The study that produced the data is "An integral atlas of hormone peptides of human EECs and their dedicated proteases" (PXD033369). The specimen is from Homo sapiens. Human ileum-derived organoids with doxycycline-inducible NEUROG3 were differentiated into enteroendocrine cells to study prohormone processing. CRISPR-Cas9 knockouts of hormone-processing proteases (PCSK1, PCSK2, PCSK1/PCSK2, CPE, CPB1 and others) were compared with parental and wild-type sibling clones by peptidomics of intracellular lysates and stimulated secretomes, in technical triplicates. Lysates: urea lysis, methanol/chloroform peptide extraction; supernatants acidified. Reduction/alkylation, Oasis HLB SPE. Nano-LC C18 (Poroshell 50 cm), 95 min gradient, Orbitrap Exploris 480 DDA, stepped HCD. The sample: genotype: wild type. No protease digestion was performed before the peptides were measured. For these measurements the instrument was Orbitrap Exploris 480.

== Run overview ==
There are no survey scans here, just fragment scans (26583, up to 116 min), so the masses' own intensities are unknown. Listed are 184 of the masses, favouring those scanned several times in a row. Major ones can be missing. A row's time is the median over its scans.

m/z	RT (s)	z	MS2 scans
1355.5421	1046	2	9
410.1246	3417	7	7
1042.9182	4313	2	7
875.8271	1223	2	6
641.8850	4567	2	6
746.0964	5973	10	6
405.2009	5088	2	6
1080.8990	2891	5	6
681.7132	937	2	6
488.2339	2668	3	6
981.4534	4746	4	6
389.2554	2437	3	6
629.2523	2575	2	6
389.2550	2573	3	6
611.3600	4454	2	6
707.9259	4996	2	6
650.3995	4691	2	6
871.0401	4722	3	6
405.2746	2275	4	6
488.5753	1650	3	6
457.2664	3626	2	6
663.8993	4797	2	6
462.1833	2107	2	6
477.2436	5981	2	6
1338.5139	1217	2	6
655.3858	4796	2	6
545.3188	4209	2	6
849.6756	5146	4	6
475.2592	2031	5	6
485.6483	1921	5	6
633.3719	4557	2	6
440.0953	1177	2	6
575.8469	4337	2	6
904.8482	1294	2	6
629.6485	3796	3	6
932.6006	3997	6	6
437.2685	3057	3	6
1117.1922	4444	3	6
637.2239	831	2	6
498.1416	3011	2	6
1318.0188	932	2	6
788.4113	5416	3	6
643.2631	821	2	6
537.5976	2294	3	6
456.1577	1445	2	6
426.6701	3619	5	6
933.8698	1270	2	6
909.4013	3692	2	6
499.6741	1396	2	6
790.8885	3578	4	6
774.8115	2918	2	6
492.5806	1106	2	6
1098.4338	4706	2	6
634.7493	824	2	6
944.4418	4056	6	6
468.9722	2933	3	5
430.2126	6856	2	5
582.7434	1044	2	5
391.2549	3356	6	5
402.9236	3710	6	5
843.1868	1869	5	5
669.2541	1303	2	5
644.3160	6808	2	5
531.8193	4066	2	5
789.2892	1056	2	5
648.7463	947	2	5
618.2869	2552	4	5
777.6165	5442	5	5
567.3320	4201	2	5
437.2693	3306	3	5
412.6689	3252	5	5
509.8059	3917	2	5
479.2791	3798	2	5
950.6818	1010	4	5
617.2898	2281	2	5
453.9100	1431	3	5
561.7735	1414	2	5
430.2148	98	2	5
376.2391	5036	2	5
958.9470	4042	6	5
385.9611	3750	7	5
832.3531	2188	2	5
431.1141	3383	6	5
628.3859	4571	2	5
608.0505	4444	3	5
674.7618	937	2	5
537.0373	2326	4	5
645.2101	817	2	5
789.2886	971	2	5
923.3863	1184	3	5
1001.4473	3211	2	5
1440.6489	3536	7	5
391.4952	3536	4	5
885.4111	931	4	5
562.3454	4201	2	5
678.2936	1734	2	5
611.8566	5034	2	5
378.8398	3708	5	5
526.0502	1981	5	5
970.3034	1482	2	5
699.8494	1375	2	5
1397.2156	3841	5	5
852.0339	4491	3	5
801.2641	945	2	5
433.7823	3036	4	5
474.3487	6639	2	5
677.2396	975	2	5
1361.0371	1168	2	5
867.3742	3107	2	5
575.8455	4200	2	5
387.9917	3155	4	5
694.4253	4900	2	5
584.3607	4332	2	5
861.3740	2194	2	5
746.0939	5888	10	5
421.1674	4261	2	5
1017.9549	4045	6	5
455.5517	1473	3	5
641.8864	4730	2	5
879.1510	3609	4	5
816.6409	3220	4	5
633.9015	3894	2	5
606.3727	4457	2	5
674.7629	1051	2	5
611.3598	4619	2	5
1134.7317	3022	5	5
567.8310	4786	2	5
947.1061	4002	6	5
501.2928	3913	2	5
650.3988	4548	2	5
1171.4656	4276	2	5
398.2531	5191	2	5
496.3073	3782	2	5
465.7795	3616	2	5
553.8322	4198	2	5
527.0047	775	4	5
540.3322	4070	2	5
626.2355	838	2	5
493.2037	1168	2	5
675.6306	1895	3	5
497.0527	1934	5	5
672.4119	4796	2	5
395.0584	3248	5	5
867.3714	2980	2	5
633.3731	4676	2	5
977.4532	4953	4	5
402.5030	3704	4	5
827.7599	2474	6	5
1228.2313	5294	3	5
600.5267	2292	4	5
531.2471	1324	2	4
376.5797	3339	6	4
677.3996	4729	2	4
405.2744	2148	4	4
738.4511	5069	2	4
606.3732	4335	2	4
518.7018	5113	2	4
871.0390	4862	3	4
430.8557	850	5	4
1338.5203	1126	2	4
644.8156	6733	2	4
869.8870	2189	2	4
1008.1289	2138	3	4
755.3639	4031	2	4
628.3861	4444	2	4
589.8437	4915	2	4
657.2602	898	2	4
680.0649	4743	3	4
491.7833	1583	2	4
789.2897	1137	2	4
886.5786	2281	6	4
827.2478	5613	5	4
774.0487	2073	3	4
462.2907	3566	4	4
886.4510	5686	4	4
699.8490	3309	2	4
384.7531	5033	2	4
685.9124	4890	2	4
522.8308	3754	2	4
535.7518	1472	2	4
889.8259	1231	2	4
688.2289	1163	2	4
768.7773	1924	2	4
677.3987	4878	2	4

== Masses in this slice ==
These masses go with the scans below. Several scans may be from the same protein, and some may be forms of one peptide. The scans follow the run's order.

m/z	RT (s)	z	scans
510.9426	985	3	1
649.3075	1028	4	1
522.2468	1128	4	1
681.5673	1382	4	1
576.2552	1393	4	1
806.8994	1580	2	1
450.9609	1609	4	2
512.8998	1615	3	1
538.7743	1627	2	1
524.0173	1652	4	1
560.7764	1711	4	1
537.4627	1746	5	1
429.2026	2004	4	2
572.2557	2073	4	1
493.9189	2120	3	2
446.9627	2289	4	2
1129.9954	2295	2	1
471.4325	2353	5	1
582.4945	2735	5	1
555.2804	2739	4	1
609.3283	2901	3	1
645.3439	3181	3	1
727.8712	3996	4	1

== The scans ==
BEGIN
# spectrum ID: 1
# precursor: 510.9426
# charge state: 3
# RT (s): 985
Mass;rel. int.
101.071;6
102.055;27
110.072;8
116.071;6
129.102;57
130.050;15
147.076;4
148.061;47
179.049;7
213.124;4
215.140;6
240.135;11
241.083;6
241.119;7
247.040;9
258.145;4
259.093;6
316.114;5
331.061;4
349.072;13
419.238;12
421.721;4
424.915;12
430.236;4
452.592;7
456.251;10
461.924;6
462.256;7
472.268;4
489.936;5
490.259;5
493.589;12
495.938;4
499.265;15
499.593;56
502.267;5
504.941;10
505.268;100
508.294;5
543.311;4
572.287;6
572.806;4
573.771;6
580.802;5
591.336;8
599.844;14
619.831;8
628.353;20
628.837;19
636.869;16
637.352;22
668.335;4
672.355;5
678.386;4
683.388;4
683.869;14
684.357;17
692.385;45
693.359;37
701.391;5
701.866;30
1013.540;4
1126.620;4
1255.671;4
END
Fragment matches:
148.061	y1 +E
430.236	y7²⁺
580.802	y10²⁺ +TAE
637.352	y11²⁺ +L
701.866	y12²⁺ +E
258.145	b2 +KE
472.268	b4 +LT
543.311	b5 +A
672.355	b6 +E
599.844	b10²⁺
628.353	b11²⁺ +G
692.385	b12²⁺ +Q
130.050	y1-H2O
259.093	y2-NH3
316.114	y3-NH3
421.721	y7-NH3²⁺
572.287	y10-NH3²⁺
1255.671	y11-H2O
628.837	y11-NH3²⁺
693.359	y12-NH3²⁺
240.135	b2-H2O
241.119	b2-NH3
591.336	b10-NH3²⁺
619.831	b11-NH3²⁺
683.388	b12-H2O²⁺
683.869	b12-NH3²⁺
504.941	prec-H2O³⁺
505.268	prec-NH3³⁺
215.140	int LT
101.071	Imm-Q
102.055	Imm-E
Rank 1: KELTAEKRLEGQE (high, 99%)

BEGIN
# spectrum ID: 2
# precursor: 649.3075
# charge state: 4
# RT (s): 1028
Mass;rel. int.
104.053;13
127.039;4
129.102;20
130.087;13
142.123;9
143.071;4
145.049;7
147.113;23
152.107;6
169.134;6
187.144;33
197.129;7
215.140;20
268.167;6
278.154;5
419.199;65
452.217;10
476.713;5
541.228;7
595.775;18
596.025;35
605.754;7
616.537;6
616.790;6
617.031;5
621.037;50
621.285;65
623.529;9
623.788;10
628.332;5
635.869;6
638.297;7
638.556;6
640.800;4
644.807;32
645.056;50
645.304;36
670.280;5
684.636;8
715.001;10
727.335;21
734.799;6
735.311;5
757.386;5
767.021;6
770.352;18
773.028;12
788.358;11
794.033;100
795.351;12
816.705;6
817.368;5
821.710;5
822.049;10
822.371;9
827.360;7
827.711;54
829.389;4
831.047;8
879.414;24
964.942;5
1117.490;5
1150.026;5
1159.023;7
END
Fragment matches:
147.113	y1 +K
278.154	y2 +M
452.217	y4 +SS
419.199	y7²⁺ +NRD
476.713	y8²⁺ +D
541.228	y9²⁺ +E
605.754	y10²⁺ +E
670.280	y11²⁺ +E
734.799	y12²⁺ +E
684.636	y17³⁺
727.335	y18³⁺ +K
770.352	y19³⁺ +E
794.033	y20³⁺ +A
595.775	y20⁴⁺
827.711	y21³⁺ +T
621.037	y21⁴⁺
215.140	b2 +LT
628.332	b11²⁺
757.386	b13²⁺ +EE
879.414	b15²⁺ +ED
715.001	b18³⁺ +NRD
1159.023	b20²⁺ +SS
773.028	b20³⁺
816.705	b21³⁺ +M
129.102	y1-H2O
130.087	y1-NH3
197.129	b2-H2O
268.167	b3-H2O
1150.026	b20-H2O²⁺
187.144	a2
644.807	prec-H2O⁴⁺
645.056	prec-NH3⁴⁺
104.053	Imm-M
596.025	y20⁴⁺ iso1
621.285	y21⁴⁺ iso1
645.304	prec-NH3⁴⁺ iso1
Rank 1: LTAEKRLEGQEEEEDNRDSSMK (high, 99%)

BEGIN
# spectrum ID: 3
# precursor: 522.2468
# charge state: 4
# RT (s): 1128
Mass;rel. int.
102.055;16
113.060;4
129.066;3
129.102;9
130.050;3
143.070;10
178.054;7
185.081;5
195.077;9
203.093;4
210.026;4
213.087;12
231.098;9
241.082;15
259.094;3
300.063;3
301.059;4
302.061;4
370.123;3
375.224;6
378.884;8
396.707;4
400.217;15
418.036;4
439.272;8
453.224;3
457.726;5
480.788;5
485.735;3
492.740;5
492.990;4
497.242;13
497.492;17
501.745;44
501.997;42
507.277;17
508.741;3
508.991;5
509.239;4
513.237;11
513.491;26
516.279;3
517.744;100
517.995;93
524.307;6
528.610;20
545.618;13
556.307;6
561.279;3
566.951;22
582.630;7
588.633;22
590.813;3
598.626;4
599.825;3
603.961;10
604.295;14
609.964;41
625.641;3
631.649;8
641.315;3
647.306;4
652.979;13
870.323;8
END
Fragment matches:
375.224	y6²⁺
439.272	y7²⁺ +K
556.307	y9²⁺ +SM[Oxidation]
599.825	y10²⁺ +S
400.217	y10³⁺
528.610	y13³⁺ +NRD
566.951	y14³⁺ +D
609.964	y15³⁺ +E
457.726	y15⁴⁺
652.979	y16³⁺ +E
259.094	b2 +EE
524.307	y9-CH4SO²⁺
590.813	y10-H2O²⁺
241.082	b2-H2O
370.123	b3-H2O
870.323	b7-H2O
102.055	a1
231.098	a2
517.744	prec-H2O⁴⁺
517.995	prec-NH3⁴⁺
Rank 1: EEEDNRDSSM[Oxidation]KLSFRAR (high, 99%)

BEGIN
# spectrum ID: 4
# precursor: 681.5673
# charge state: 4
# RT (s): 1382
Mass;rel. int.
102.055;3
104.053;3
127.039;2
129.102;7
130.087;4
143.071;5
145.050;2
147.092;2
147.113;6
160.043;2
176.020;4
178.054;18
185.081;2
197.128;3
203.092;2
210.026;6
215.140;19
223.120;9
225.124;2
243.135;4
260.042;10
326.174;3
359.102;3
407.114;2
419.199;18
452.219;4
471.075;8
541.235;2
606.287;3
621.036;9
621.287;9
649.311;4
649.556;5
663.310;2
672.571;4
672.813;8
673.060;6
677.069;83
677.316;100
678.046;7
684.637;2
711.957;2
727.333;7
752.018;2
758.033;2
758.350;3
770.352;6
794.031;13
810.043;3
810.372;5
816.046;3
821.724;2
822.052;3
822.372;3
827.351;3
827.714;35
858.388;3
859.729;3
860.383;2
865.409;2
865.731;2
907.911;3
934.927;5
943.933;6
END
Against scan 2, this peptide measures about 129.04 Da heavier. The peaks in common include scan 2's y7²⁺, y9²⁺, y17³⁺, y18³⁺, y19³⁺, y20³⁺, y21³⁺ and y21⁴⁺. Shifted by that mass, divided by the ion's charge: that scan's b15²⁺ to 943.933 (b16²⁺ here), b20³⁺ to 816.046 (b21³⁺ here), b21³⁺ to 859.729 (b22³⁺ here).
Fragment matches:
147.113	y1 +K
452.219	y4 +SSM
419.199	y7²⁺ +NRD
541.235	y9²⁺ +ED
684.637	y17³⁺
727.333	y18³⁺ +K
770.352	y19³⁺ +E
794.031	y20³⁺ +A
827.714	y21³⁺ +T
621.036	y21⁴⁺
865.409	y22³⁺ +L
649.311	y22⁴⁺
243.135	b2 +EL
943.933	b16²⁺
816.046	b21³⁺
859.729	b22³⁺ +M
129.102	y1-H2O
130.087	y1-NH3
225.124	b2-H2O
326.174	b3-H2O
934.927	b16-H2O²⁺
102.055	a1
215.140	a2
677.069	prec-H2O⁴⁺
677.316	prec-NH3⁴⁺
104.053	Imm-M
621.287	y21⁴⁺ iso1
649.556	y22⁴⁺ iso1
Rank 1: ELTAEKRLEGQEEEEDNRDSSMK (high, 99%)

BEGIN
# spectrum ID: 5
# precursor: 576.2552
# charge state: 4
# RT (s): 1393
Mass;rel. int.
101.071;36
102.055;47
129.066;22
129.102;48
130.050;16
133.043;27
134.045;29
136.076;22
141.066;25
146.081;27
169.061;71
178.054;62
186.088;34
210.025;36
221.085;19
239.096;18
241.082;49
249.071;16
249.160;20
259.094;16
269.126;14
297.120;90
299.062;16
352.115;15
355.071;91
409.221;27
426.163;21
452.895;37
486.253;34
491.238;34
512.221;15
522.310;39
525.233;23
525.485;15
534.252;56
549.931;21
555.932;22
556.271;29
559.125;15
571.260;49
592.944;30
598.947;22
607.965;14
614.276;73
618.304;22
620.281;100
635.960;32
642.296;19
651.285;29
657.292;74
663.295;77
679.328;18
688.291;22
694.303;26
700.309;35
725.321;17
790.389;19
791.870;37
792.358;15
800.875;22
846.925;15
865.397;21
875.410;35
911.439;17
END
Fragment matches:
409.221	y3 +SFR
522.310	y4 +L
486.253	y8²⁺
452.895	y11³⁺ +NRD
491.238	y12³⁺ +D
800.875	y13²⁺ +E
534.252	y13³⁺
865.397	y14²⁺ +E
620.281	y15³⁺ +E
663.295	y16³⁺ +E
791.870	y13-H2O²⁺
792.358	y13-NH3²⁺
169.061	b2-H2O
297.120	b3-H2O
426.163	b4-H2O
102.055	a1
101.071	Imm-Q
Rank 1: EGQEEEEDNRDSSM[Oxidation]KLSFR (high, 99%)

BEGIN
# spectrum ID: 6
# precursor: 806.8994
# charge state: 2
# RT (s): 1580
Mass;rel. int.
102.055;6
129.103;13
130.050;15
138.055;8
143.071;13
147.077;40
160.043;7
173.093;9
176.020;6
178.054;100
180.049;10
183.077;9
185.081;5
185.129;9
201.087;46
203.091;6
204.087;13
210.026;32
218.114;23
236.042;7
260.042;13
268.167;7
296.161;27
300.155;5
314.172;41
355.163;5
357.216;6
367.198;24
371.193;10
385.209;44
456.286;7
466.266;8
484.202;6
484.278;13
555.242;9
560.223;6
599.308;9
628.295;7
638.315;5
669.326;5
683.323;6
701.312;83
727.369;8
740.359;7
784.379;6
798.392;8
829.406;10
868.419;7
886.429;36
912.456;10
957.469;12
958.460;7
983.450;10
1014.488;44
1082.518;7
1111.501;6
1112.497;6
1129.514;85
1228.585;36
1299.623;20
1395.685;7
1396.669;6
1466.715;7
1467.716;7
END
Fragment matches:
147.077	y1 +Q
218.114	y2 +A
701.312	y7
829.406	y8 +K
886.429	y9 +G
957.469	y10 +A
1014.488	y11 +G
1129.514	y12 +D
1228.585	y13 +V
1299.623	y14 +A
201.087	b2 +EA
314.172	b3 +L
385.209	b4 +A
484.278	b5 +V
599.308	b6 +D
727.369	b8 +GA
784.379	b9 +G
1395.685	b15
1466.715	b16 +A
130.050	y1-NH3
868.419	y9-H2O
1111.501	y12-H2O
1112.497	y12-NH3
183.077	b2-H2O
296.161	b3-H2O
367.198	b4-H2O
466.266	b5-H2O
638.315	b7-H2O
102.055	a1
173.093	a2
357.216	a4
456.286	a5
185.129	int AL
355.163	int PGAE
484.202	int PGAEE
555.242	int PGAEEA
1467.716	b16 iso1
Rank 1: EALAVDGAGKPGAEEAQ (high, 99%)

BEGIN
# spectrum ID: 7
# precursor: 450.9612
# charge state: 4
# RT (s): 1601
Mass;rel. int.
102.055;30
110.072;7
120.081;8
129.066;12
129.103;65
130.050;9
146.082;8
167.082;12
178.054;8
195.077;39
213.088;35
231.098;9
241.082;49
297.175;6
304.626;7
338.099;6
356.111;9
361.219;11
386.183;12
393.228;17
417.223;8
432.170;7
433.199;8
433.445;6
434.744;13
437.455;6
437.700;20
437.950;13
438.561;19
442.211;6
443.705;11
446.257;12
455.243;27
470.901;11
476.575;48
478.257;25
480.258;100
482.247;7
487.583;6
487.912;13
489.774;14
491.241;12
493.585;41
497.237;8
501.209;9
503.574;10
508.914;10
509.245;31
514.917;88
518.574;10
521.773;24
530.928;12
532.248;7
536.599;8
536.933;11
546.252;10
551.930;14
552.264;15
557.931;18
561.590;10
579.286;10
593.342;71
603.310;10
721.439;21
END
Fragment matches:
393.228	y3 +FRA
480.258	y4 +S
593.342	y5 +L
297.175	y5²⁺
721.439	y6 +K
361.219	y6²⁺
434.744	y7²⁺ +M[Oxidation]
478.257	y8²⁺ +S
521.773	y9²⁺ +S
579.286	y10²⁺ +D
438.561	y11³⁺ +R
476.575	y12³⁺ +N
514.917	y13³⁺ +D
557.931	y14³⁺ +E
446.257	y8-CH4SO²⁺
489.774	y9-CH4SO²⁺
241.082	b2-H2O
356.111	b3-H2O
102.055	a1
231.098	a2
501.209	int DNRD
120.081	Imm-F
Rank 1: EEDNRDSSM[Oxidation]KLSFRA (high, 99%)

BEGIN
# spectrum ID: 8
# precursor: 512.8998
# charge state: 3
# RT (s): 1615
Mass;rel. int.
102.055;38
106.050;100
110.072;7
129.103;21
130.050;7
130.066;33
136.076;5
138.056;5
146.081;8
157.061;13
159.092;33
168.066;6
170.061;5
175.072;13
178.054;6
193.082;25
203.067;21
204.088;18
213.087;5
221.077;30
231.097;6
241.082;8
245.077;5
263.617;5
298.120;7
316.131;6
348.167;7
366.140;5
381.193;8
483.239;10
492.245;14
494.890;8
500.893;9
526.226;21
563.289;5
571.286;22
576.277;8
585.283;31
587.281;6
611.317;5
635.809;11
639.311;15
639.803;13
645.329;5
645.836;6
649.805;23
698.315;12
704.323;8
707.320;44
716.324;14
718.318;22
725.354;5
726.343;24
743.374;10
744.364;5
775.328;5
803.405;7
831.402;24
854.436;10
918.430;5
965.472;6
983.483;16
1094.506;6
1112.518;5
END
Fragment matches:
106.050	y1 +S
221.077	y2 +D
639.803	y10²⁺
704.323	y11²⁺ +E
716.324	b11²⁺
203.067	y2-H2O
775.328	y6-H2O
241.082	b2-H2O
526.226	b4-H2O
263.617	b4-H2O²⁺
639.311	b5-H2O
726.343	b6-H2O
854.436	b7-H2O
983.483	b8-H2O
492.245	b8-H2O²⁺
585.283	b9-H2O²⁺
649.805	b10-H2O²⁺
707.320	b11-H2O²⁺
102.055	a1
231.097	a2
245.077	int ED
298.120	int EW-H2O
316.131	int EW
159.092	Imm-W
Rank 1: EEERLSKEWEDS (fairly high, 90%)

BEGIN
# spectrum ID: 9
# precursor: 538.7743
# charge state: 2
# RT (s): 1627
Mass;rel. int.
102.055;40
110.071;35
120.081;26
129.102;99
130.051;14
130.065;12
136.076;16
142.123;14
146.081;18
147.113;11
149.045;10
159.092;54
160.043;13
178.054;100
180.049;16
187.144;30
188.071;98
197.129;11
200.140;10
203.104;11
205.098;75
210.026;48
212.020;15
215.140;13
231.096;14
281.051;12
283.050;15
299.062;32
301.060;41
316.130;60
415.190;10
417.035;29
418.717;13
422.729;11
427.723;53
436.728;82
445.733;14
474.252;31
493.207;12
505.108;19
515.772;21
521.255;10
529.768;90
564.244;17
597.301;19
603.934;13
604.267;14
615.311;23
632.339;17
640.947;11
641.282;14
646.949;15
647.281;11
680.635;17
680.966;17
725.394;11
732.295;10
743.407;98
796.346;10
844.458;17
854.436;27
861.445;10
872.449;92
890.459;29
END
Fragment matches:
205.098	y1 +W
474.252	y7²⁺
415.190	b3 +EER
615.311	b5 +LS
743.407	b6 +K
872.449	b7 +E
436.728	b7²⁺
316.130	y2-H2O
597.301	b5-H2O
725.394	b6-H2O
854.436	b7-H2O
427.723	b7-H2O²⁺
102.055	a1
231.096	a2
844.458	a7
529.768	prec-H2O²⁺
159.092	Imm-W
Rank 1: EERLSKEW (high, 99%)

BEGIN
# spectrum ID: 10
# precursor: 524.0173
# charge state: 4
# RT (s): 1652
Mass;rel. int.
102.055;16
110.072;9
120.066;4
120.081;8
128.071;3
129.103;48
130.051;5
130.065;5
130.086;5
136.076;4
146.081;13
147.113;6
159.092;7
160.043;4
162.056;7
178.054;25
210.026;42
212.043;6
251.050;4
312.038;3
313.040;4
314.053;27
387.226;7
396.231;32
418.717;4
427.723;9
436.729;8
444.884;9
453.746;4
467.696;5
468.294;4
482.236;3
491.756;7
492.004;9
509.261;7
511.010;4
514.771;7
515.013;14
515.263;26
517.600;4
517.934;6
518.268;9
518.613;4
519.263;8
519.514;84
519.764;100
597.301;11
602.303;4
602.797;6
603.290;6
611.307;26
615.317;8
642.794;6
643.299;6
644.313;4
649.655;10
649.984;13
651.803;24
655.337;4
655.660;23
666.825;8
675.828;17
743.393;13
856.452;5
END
Fragment matches:
147.113	y1 +K
396.231	y6²⁺
453.746	y7²⁺ +D
518.268	y8²⁺ +E
611.307	y9²⁺ +W
675.828	y10²⁺ +E
655.337	y15³⁺
491.756	y15⁴⁺
615.317	b5
436.729	b7²⁺ +KE
651.803	b10²⁺ +WED
649.655	b15³⁺
129.103	y1-H2O
130.086	y1-NH3
387.226	y6-H2O²⁺
509.261	y8-H2O²⁺
602.303	y9-H2O²⁺
602.797	y9-NH3²⁺
666.825	y10-H2O²⁺
597.301	b5-H2O
427.723	b7-H2O²⁺
642.794	b10-H2O²⁺
643.299	b10-NH3²⁺
102.055	a1
519.514	prec-H2O⁴⁺
519.764	prec-NH3⁴⁺
159.092	Imm-W
492.004	y15⁴⁺ iso1
649.984	b15³⁺ iso1
Rank 1: EERLSKEWEDSKRWSK (high, 99%)

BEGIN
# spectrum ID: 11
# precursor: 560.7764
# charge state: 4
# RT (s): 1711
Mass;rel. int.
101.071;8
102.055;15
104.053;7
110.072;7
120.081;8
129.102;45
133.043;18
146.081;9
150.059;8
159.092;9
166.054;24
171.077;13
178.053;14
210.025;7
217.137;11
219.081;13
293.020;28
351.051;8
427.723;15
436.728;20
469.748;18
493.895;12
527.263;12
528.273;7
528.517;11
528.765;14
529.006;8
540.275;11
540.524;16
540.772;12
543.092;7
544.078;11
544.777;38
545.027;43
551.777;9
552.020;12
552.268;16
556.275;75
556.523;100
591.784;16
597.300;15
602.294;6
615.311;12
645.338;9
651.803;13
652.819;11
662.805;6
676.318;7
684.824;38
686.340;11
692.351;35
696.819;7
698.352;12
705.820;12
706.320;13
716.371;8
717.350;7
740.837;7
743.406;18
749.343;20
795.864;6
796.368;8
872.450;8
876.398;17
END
Compared with scan 10, the neutral mass is about 147.04 Da heavier. The peaks in common include scan 10's b5, b7²⁺ and b10²⁺. Shifted by that mass, divided by the ion's charge: that scan's y6²⁺ to 469.748 (y7²⁺ here), y7²⁺ to 527.263 (y8²⁺ here), y8²⁺ to 591.784 (y9²⁺ here), y9²⁺ to 684.824 (y10²⁺ here), y10²⁺ to 749.343 (y11²⁺ here).
Fragment matches:
166.054	y1 +M[Oxidation]
469.748	y7²⁺
527.263	y8²⁺ +D
591.784	y9²⁺ +E
684.824	y10²⁺ +W
749.343	y11²⁺ +E
528.517	y16⁴⁺
615.311	b5
743.406	b6 +K
872.450	b7 +E
436.728	b7²⁺
651.803	b10²⁺ +WED
692.351	b16³⁺
717.350	y11-CH4SO²⁺
740.837	y11-NH3²⁺
597.300	b5-H2O
427.723	b7-H2O²⁺
102.055	a1
544.777	prec-CH4SO⁴⁺
556.275	prec-H2O⁴⁺
556.523	prec-NH3⁴⁺
104.053	Imm-M
159.092	Imm-W
528.765	y16⁴⁺ iso1
545.027	prec-CH4SO⁴⁺ iso1
Rank 1: EERLSKEWEDSKRWSKM[Oxidation] (high, 98%)

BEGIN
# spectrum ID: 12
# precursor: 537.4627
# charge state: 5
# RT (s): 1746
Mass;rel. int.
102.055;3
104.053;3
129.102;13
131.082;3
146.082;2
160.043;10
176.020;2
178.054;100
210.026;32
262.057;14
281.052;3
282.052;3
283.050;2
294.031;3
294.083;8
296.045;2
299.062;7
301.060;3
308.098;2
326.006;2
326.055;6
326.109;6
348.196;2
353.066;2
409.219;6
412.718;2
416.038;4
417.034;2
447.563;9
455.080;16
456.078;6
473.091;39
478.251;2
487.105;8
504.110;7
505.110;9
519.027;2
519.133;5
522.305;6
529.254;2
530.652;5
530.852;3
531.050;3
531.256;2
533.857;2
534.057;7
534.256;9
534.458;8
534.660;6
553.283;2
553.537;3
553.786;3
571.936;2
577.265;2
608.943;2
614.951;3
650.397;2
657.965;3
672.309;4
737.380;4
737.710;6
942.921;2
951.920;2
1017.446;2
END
Fragment matches:
409.219	y3 +SFR
522.305	y4 +L
650.397	y5 +K
478.251	y8²⁺ +SSM
447.563	y11³⁺ +NRD
571.936	y14³⁺ +EED
614.951	y15³⁺ +E
657.965	y16³⁺ +E
672.309	b11²⁺
951.920	b16²⁺
1017.446	b17²⁺ +M
348.196	b6-NH3²⁺
412.718	b7-NH3²⁺
942.921	b16-H2O²⁺
533.857	prec-H2O⁵⁺
534.057	prec-NH3⁵⁺
102.055	Imm-E
104.053	Imm-M
534.256	prec-NH3⁵⁺ iso1
534.458	prec-NH3⁵⁺ iso2
534.660	prec-NH3⁵⁺ iso3
Rank 1: KRLEGQEEEEDNRDSSMKLSFR (fairly high, 90%)

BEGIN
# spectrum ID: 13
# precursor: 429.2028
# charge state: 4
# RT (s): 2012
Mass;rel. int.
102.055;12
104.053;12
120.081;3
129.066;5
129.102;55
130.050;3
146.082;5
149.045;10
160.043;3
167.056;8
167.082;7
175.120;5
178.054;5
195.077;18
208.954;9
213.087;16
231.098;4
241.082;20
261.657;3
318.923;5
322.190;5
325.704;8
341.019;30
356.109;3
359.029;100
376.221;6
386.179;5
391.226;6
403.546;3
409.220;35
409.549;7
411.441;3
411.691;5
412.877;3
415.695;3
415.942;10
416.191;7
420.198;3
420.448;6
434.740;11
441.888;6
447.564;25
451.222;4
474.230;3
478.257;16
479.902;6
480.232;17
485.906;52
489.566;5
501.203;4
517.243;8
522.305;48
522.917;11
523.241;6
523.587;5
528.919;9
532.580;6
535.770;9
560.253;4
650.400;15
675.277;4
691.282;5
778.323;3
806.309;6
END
Compared with scan 12, the neutral mass is about 969.50 Da lighter. Shared peaks include that scan's y3, y4, y5, y8²⁺ and y11³⁺.
Fragment matches:
175.120	y1 +R
322.190	y2 +F
409.220	y3 +S
522.305	y4 +L
261.657	y4²⁺
650.400	y5 +K
325.704	y5²⁺
391.226	y6²⁺ +M
434.740	y7²⁺ +S
478.257	y8²⁺ +S
535.770	y9²⁺ +D
409.549	y10³⁺ +R
447.564	y11³⁺ +N
485.906	y12³⁺ +D
528.919	y13³⁺ +E
241.082	b2-H2O
356.109	b3-H2O
102.055	a1
231.098	a2
386.179	int DNR
501.203	int DNRD
104.053	Imm-M
120.081	Imm-F
Rank 1: EEDNRDSSMKLSFR (high, 99%)

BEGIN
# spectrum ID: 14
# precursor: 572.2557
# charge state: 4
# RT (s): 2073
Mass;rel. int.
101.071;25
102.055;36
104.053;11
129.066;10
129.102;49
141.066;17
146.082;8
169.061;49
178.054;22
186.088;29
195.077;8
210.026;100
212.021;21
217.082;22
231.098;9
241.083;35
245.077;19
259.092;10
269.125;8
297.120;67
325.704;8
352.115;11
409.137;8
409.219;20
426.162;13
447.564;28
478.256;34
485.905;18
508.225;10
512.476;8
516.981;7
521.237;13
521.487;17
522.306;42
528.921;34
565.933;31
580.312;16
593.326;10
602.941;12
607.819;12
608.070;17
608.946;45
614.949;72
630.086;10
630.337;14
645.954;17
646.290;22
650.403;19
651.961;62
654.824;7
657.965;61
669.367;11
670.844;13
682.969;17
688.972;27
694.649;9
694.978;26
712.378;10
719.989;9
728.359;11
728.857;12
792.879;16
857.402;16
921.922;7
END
Against scan 5, the neutral mass is about 16.00 Da lighter. Recurring here: scan 5's y3 and y4. Moved by the same mass, divided by the ion's charge: scan 5's y8²⁺ to 478.256, y11³⁺ to 447.564, y12³⁺ to 485.905, y13²⁺ to 792.879, y13³⁺ to 528.921.
Fragment matches:
409.219	y3 +SFR
522.306	y4 +L
650.403	y5 +K
325.704	y5²⁺
478.256	y8²⁺ +SSM
670.844	y11²⁺ +NRD
447.564	y11³⁺
728.359	y12²⁺ +D
485.905	y12³⁺
792.879	y13²⁺ +E
528.921	y13³⁺
857.402	y14²⁺ +E
921.922	y15²⁺ +E
614.949	y15³⁺
657.965	y16³⁺ +E
169.061	b2-H2O
297.120	b3-H2O
426.162	b4-H2O
102.055	a1
186.088	int GQ
217.082	int ED-CO
231.098	int EE-CO
241.083	int EE-H2O
245.077	int ED
259.092	int EE
101.071	Imm-Q
104.053	Imm-M
728.857	y12²⁺ iso1
Rank 1: EGQEEEEDNRDSSMKLSFR (high, 99%)

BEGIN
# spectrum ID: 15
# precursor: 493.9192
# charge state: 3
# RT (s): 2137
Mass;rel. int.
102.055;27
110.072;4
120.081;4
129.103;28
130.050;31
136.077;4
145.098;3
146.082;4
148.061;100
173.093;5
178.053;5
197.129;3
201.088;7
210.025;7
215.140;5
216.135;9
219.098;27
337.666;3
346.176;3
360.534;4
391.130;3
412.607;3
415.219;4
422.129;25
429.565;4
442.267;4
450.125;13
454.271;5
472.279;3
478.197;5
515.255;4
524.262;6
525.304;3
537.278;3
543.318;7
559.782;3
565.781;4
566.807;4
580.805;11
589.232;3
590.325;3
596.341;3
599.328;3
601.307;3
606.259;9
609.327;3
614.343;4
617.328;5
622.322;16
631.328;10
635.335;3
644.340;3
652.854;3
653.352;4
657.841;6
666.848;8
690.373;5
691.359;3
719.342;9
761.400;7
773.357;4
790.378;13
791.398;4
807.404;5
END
Fragment matches:
148.061	y1 +E
219.098	y2 +A
690.373	y6
761.400	y7 +A
216.135	b2 +SK
478.197	b4 +M[Oxidation]D
606.259	b5 +Q
719.342	b6 +L
790.378	b7 +A
524.262	b9²⁺ +KE
580.805	b10²⁺ +L
631.328	b11²⁺ +T
666.848	b12²⁺ +A
130.050	y1-H2O
201.088	y2-H2O
415.219	y4-H2O
589.232	b5-NH3
773.357	b7-NH3
515.255	b9-H2O²⁺
622.322	b11-H2O²⁺
657.841	b12-H2O²⁺
145.098	int TA-CO
173.093	int TA
197.129	int LT-H2O
215.140	int LT
391.130	int M[Oxidation]DQ
442.267	int LAKE
472.279	int KELT
102.055	Imm-E
Rank 1: SKM[Oxidation]DQLAKELTAE (high, 99%)

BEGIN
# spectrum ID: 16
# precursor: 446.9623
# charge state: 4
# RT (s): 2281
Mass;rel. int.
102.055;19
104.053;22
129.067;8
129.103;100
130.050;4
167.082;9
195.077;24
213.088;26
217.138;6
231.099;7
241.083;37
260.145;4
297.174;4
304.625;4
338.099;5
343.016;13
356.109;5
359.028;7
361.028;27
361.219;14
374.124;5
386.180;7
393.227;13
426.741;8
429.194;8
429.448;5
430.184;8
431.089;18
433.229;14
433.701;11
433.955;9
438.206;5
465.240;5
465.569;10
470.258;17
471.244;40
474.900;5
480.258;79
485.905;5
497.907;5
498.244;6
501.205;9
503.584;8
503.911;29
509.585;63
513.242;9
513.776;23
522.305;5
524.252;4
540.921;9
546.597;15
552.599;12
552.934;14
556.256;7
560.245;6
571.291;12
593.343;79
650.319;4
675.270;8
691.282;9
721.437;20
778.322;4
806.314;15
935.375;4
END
Relative to scan 7, this peptide measures about 16.00 Da lighter. Shared peaks include that scan's y3, y4, y5, y5²⁺, y6 and y6²⁺. Shifted by that mass, divided by the ion's charge: scan 7's y7²⁺ to 426.741, y8²⁺ to 470.258, y9²⁺ to 513.776, y10²⁺ to 571.291, y11³⁺ to 433.229.
Fragment matches:
393.227	y3 +FRA
480.258	y4 +S
593.343	y5 +L
297.174	y5²⁺
721.437	y6 +K
361.219	y6²⁺
426.741	y7²⁺ +M
470.258	y8²⁺ +S
513.776	y9²⁺ +S
571.291	y10²⁺ +D
433.229	y11³⁺ +R
471.244	y12³⁺ +N
509.585	y13³⁺ +D
552.599	y14³⁺ +E
374.124	b3 +EED
241.083	b2-H2O
356.109	b3-H2O
102.055	a1
231.099	a2
260.145	int MK
386.180	int DNR
501.205	int DNRD
104.053	Imm-M
552.934	y14³⁺ iso1
Rank 1: EEDNRDSSMKLSFRA (high, 99%)

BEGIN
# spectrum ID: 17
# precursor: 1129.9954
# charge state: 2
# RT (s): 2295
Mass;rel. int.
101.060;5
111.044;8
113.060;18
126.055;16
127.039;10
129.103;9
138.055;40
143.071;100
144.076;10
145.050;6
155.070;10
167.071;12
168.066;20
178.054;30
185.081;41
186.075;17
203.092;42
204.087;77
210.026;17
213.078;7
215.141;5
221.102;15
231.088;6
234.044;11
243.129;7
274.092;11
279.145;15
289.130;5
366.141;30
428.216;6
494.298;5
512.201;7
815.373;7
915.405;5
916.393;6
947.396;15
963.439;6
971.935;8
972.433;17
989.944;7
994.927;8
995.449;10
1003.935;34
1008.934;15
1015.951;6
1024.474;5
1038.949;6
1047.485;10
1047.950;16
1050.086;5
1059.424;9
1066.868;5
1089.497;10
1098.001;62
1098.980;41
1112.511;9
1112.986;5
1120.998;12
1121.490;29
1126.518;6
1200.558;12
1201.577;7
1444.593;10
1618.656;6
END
Fragment matches:
494.298	y4
1200.558	y10
916.393	y15²⁺
1008.934	y17²⁺ +GQ
428.216	b4
1059.424	b9
1444.593	b12 +NRD
1618.656	b14 +SS
947.396	b16²⁺ +M[Oxidation]K
1003.935	b17²⁺ +L
994.927	b17-H2O²⁺
1038.949	b18-NH3²⁺
215.141	a2
1098.001	prec-CH4SO²⁺
1120.998	prec-H2O²⁺
1121.490	prec-NH3²⁺
Rank 1: LEGQEEEEDNRDSSM[Oxidation]KLSF (fairly high, 90%)

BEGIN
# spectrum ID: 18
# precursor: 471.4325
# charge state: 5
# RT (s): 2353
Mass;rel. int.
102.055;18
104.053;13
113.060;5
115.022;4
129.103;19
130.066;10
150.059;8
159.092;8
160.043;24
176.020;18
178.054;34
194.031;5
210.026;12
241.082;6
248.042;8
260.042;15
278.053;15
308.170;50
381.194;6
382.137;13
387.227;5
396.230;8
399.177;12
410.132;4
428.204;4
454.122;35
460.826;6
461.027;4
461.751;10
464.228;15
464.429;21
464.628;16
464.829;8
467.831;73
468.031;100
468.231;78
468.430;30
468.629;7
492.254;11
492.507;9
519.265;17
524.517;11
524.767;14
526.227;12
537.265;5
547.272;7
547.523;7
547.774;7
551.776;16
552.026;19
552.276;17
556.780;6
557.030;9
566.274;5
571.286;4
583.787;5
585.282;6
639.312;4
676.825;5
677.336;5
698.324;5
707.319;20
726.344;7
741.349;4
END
Fragment matches:
150.059	y1 +M
461.751	y7²⁺
308.170	y7³⁺
519.265	y8²⁺ +D
583.787	y9²⁺ +E
676.825	y10²⁺ +W
741.349	y11²⁺ +E
537.265	y12³⁺ +K
566.274	y13³⁺ +S
241.082	b2-H2O
526.227	b4-H2O
639.312	b5-H2O
726.344	b6-H2O
585.282	b9-H2O²⁺
707.319	b11-H2O²⁺
102.055	a1
467.831	prec-H2O⁵⁺
468.031	prec-NH3⁵⁺
104.053	Imm-M
159.092	Imm-W
468.231	prec-NH3⁵⁺ iso1
468.430	prec-NH3⁵⁺ iso2
468.629	prec-NH3⁵⁺ iso3
Rank 1: EEERLSKEWEDSKRWSKM (fairly high, 90%)

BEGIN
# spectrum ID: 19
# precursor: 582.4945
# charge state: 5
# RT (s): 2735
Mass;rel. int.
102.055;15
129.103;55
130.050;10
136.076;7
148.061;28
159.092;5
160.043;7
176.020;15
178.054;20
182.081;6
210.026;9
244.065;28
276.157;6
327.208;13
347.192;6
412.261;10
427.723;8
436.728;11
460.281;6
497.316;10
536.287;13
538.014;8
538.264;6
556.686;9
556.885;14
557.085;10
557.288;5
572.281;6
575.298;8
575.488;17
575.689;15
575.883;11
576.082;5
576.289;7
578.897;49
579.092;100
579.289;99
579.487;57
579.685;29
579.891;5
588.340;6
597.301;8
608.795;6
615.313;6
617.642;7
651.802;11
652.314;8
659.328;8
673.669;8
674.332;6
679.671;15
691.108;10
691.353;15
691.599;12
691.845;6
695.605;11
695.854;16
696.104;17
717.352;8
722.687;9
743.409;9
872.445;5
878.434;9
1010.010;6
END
Relative to scan 10, the neutral mass is about 815.40 Da heavier. Shared peaks include that scan's b5, b7²⁺ and b10²⁺.
Fragment matches:
148.061	y1 +E
276.157	y2 +K
347.192	y3 +A
460.281	y4 +L
588.340	y5 +Q
536.287	y13³⁺
617.642	y15³⁺ +ED
679.671	y16³⁺ +W
722.687	y17³⁺ +E
556.686	y22⁵⁺
615.313	b5
743.409	b6 +K
872.445	b7 +E
436.728	b7²⁺
651.802	b10²⁺ +WED
878.434	b21³⁺
130.050	y1-H2O
1010.010	y16-H2O²⁺
597.301	b5-H2O
427.723	b7-H2O²⁺
102.055	a1
578.897	prec-H2O⁵⁺
579.092	prec-NH3⁵⁺
159.092	Imm-W
556.885	y22⁵⁺ iso1
557.085	y22⁵⁺ iso2
557.288	y22⁵⁺ iso3
579.289	prec-NH3⁵⁺ iso1
579.487	prec-NH3⁵⁺ iso2
579.685	prec-NH3⁵⁺ iso3
Rank 1: EERLSKEWEDSKRWSKMDQLAKE (fairly high, 90%)

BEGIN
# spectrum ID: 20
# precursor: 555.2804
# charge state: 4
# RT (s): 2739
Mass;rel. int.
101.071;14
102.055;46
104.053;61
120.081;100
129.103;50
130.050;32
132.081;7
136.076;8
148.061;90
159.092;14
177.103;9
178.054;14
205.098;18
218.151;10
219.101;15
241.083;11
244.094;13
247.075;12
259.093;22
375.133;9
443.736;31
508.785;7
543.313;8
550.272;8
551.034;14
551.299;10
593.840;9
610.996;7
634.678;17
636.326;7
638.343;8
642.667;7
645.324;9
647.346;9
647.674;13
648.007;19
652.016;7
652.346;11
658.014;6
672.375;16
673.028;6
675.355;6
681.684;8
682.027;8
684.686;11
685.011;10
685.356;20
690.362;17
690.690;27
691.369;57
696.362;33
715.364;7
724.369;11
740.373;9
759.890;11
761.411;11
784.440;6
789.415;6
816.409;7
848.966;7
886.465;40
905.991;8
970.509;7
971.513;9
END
Fragment matches:
148.061	y1 +E
645.324	y11²⁺
658.014	y17³⁺
696.362	y18³⁺ +D
247.075	b2 +MD
375.133	b3 +Q
971.513	b17²⁺
648.007	b17³⁺
130.050	y1-H2O
259.093	y2-H2O
970.509	y8-H2O
550.272	y9-H2O²⁺
636.326	y11-H2O²⁺
551.034	prec-NH3⁴⁺
101.071	Imm-Q
102.055	Imm-E
104.053	Imm-M
Rank 1: MDQLAKELTAEKRLEGQEE (fairly high, 90%)

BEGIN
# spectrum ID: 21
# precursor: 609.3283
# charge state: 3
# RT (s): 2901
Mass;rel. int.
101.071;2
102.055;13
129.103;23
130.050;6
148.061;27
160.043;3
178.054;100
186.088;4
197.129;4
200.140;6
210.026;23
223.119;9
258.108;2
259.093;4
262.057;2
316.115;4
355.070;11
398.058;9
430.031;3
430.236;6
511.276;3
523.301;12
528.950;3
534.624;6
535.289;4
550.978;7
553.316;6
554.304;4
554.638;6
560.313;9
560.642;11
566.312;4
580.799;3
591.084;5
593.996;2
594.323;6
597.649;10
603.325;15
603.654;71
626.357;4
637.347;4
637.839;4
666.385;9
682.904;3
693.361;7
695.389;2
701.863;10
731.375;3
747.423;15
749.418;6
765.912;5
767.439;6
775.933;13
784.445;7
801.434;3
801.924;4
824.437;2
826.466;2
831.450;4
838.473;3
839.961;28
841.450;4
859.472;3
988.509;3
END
Against scan 1, this peptide measures about 295.16 Da heavier. Shared peaks include scan 1's y1, y7²⁺, y10²⁺, y11²⁺ and y12²⁺. Moved by the same mass, divided by the ion's charge: that scan's b4 to 767.439 (b7 here), b5 to 838.473 (b8 here), b10²⁺ to 747.423 (b13²⁺ here), b11²⁺ to 775.933 (b14²⁺ here), b12²⁺ to 839.961 (b15²⁺ here).
Fragment matches:
148.061	y1 +E
731.375	y6
859.472	y7 +K
430.236	y7²⁺
988.509	y8 +E
580.799	y10²⁺ +TA
637.347	y11²⁺ +L
701.863	y12²⁺ +E
765.912	y13²⁺ +K
801.434	y14²⁺ +A
534.624	y14³⁺
666.385	b6
767.439	b7 +T
838.473	b8 +A
626.357	b11²⁺ +EKR
682.904	b12²⁺ +L
747.423	b13²⁺ +E
775.933	b14²⁺ +G
839.961	b15²⁺ +Q
130.050	y1-H2O
258.108	y2-H2O
259.093	y2-NH3
316.115	y3-NH3
841.450	y7-H2O
693.361	y12-NH3²⁺
535.289	b5-H2O
749.418	b7-H2O
831.450	b15-NH3²⁺
197.129	a2
603.325	prec-H2O³⁺
603.654	prec-NH3³⁺
186.088	int GQ
200.140	int AK
101.071	Imm-Q
102.055	Imm-E
Rank 1: [Gln->pyro-Glu]-QLAKELTAEKRLEGQE (high, 99%)

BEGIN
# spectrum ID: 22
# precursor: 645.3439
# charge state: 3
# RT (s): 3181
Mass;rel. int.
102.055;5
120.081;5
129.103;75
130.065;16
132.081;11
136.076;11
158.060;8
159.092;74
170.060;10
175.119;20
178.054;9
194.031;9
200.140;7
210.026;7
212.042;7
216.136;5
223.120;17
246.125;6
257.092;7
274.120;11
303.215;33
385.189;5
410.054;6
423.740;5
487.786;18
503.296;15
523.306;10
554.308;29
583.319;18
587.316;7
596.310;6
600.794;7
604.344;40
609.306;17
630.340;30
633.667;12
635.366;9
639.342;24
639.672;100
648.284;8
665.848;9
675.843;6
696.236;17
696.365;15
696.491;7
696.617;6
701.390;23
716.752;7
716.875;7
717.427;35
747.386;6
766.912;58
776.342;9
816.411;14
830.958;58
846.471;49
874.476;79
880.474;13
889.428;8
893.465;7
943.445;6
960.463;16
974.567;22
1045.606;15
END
Fragment matches:
175.119	y1 +R
303.215	y2 +K
503.296	y4 +AE
604.344	y5 +T
717.427	y6 +L
846.471	y7 +E
423.740	y7²⁺
974.567	y8 +K
487.786	y8²⁺
1045.606	y9 +A
523.306	y9²⁺
701.390	y12²⁺ +DQL
766.912	y13²⁺ +M
830.958	y14²⁺ +K
554.308	y14³⁺
874.476	y15²⁺ +S
583.319	y15³⁺
274.120	b2 +WS
648.284	b5 +KMD
776.342	b6 +Q
889.428	b7 +L
960.463	b8 +A
609.306	b10²⁺ +KE
665.848	b11²⁺ +L
816.411	b14²⁺ +TAE
587.316	y5-NH3
635.366	y11-NH3²⁺
385.189	b3-NH3
943.445	b8-NH3
600.794	b10-NH3²⁺
246.125	a2
639.342	prec-H2O³⁺
639.672	prec-NH3³⁺
200.140	int AK
216.136	int SK
102.055	Imm-E
159.092	Imm-W
Rank 1: WSKMDQLAKELTAEKR (high, 99%)

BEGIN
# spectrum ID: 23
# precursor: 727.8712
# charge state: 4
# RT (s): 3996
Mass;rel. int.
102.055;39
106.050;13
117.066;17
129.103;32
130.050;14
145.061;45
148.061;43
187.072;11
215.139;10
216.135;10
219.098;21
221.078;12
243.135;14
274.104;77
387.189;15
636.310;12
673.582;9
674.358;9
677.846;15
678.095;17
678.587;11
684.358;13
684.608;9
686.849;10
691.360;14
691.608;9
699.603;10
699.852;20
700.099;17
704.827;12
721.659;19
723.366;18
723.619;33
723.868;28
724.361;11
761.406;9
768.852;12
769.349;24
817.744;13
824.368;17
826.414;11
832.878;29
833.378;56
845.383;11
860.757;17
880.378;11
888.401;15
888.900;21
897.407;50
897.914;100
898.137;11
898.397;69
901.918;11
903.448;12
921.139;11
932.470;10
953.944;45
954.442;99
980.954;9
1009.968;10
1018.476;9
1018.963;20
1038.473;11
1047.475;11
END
Compared with scan 15, this peptide measures about 1428.72 Da heavier. Recurring here: that scan's y1, y2 and y7.
Fragment matches:
148.061	y1 +E
219.098	y2 +A
761.406	y7
903.448	y15²⁺
674.358	y17³⁺ +SK
817.744	y20³⁺ +WED
860.757	y21³⁺ +E
677.846	y22⁴⁺ +K
932.470	y23³⁺ +S
699.603	y23⁴⁺
387.189	b6²⁺
888.401	b7 +D
723.366	b11²⁺
953.944	b15²⁺
636.310	b15³⁺
921.139	b23³⁺
130.050	y1-H2O
723.868	y13-NH3²⁺
723.619	prec-NH3⁴⁺
102.055	Imm-E
678.095	y22⁴⁺ iso1
699.852	y23⁴⁺ iso1
700.099	y23⁴⁺ iso2
954.442	b15²⁺ iso1
Rank 1: LSKEWEDSKRWSKMDQLAKELTAE (fairly high, 90%)

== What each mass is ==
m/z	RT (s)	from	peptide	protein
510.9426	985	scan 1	KELTAEKRLEGQE	CHGA
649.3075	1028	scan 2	LTAEKRLEGQEEEEDNRDSSMK	CHGA
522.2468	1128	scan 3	EEEDNRDSSM[Oxidation]KLSFRAR	CHGA
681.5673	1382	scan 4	ELTAEKRLEGQEEEEDNRDSSMK	CHGA
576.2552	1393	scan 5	EGQEEEEDNRDSSM[Oxidation]KLSFR	CHGA
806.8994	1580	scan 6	EALAVDGAGKPGAEEAQ	CHGA
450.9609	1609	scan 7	EEDNRDSSM[Oxidation]KLSFRA	CHGA
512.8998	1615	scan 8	EEERLSKEWEDS	CHGA
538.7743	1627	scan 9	EERLSKEW	CHGA
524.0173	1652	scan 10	EERLSKEWEDSKRWSK	CHGA
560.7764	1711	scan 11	EERLSKEWEDSKRWSKM[Oxidation]	CHGA
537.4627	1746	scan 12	KRLEGQEEEEDNRDSSMKLSFR	CHGA
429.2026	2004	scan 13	EEDNRDSSMKLSFR	CHGA
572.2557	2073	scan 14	EGQEEEEDNRDSSMKLSFR	CHGA
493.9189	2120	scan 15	SKM[Oxidation]DQLAKELTAE	CHGA
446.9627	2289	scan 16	EEDNRDSSMKLSFRA	CHGA
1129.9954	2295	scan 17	LEGQEEEEDNRDSSM[Oxidation]KLSF	CHGA
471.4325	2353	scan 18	EEERLSKEWEDSKRWSKM	CHGA
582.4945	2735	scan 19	EERLSKEWEDSKRWSKMDQLAKE	CHGA
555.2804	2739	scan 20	MDQLAKELTAEKRLEGQEE	CHGA
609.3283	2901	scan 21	[Gln->pyro-Glu]-QLAKELTAEKRLEGQE	CHGA
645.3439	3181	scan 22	WSKMDQLAKELTAEKR	CHGA
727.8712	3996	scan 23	LSKEWEDSKRWSKMDQLAKELTAE	CHGA

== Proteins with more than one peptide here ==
- Scans 1, 2, 3, 4, 5, 6, 7, 8, 9, 10, 11, 12, 13, 14, 15, 16, 17, 18, 19, 20, 21, 22 and 23: 21 peptides of Chromogranin-A (CHGA, P10645). These scans cover residues 273-289 and 328-379 of its 457 residues.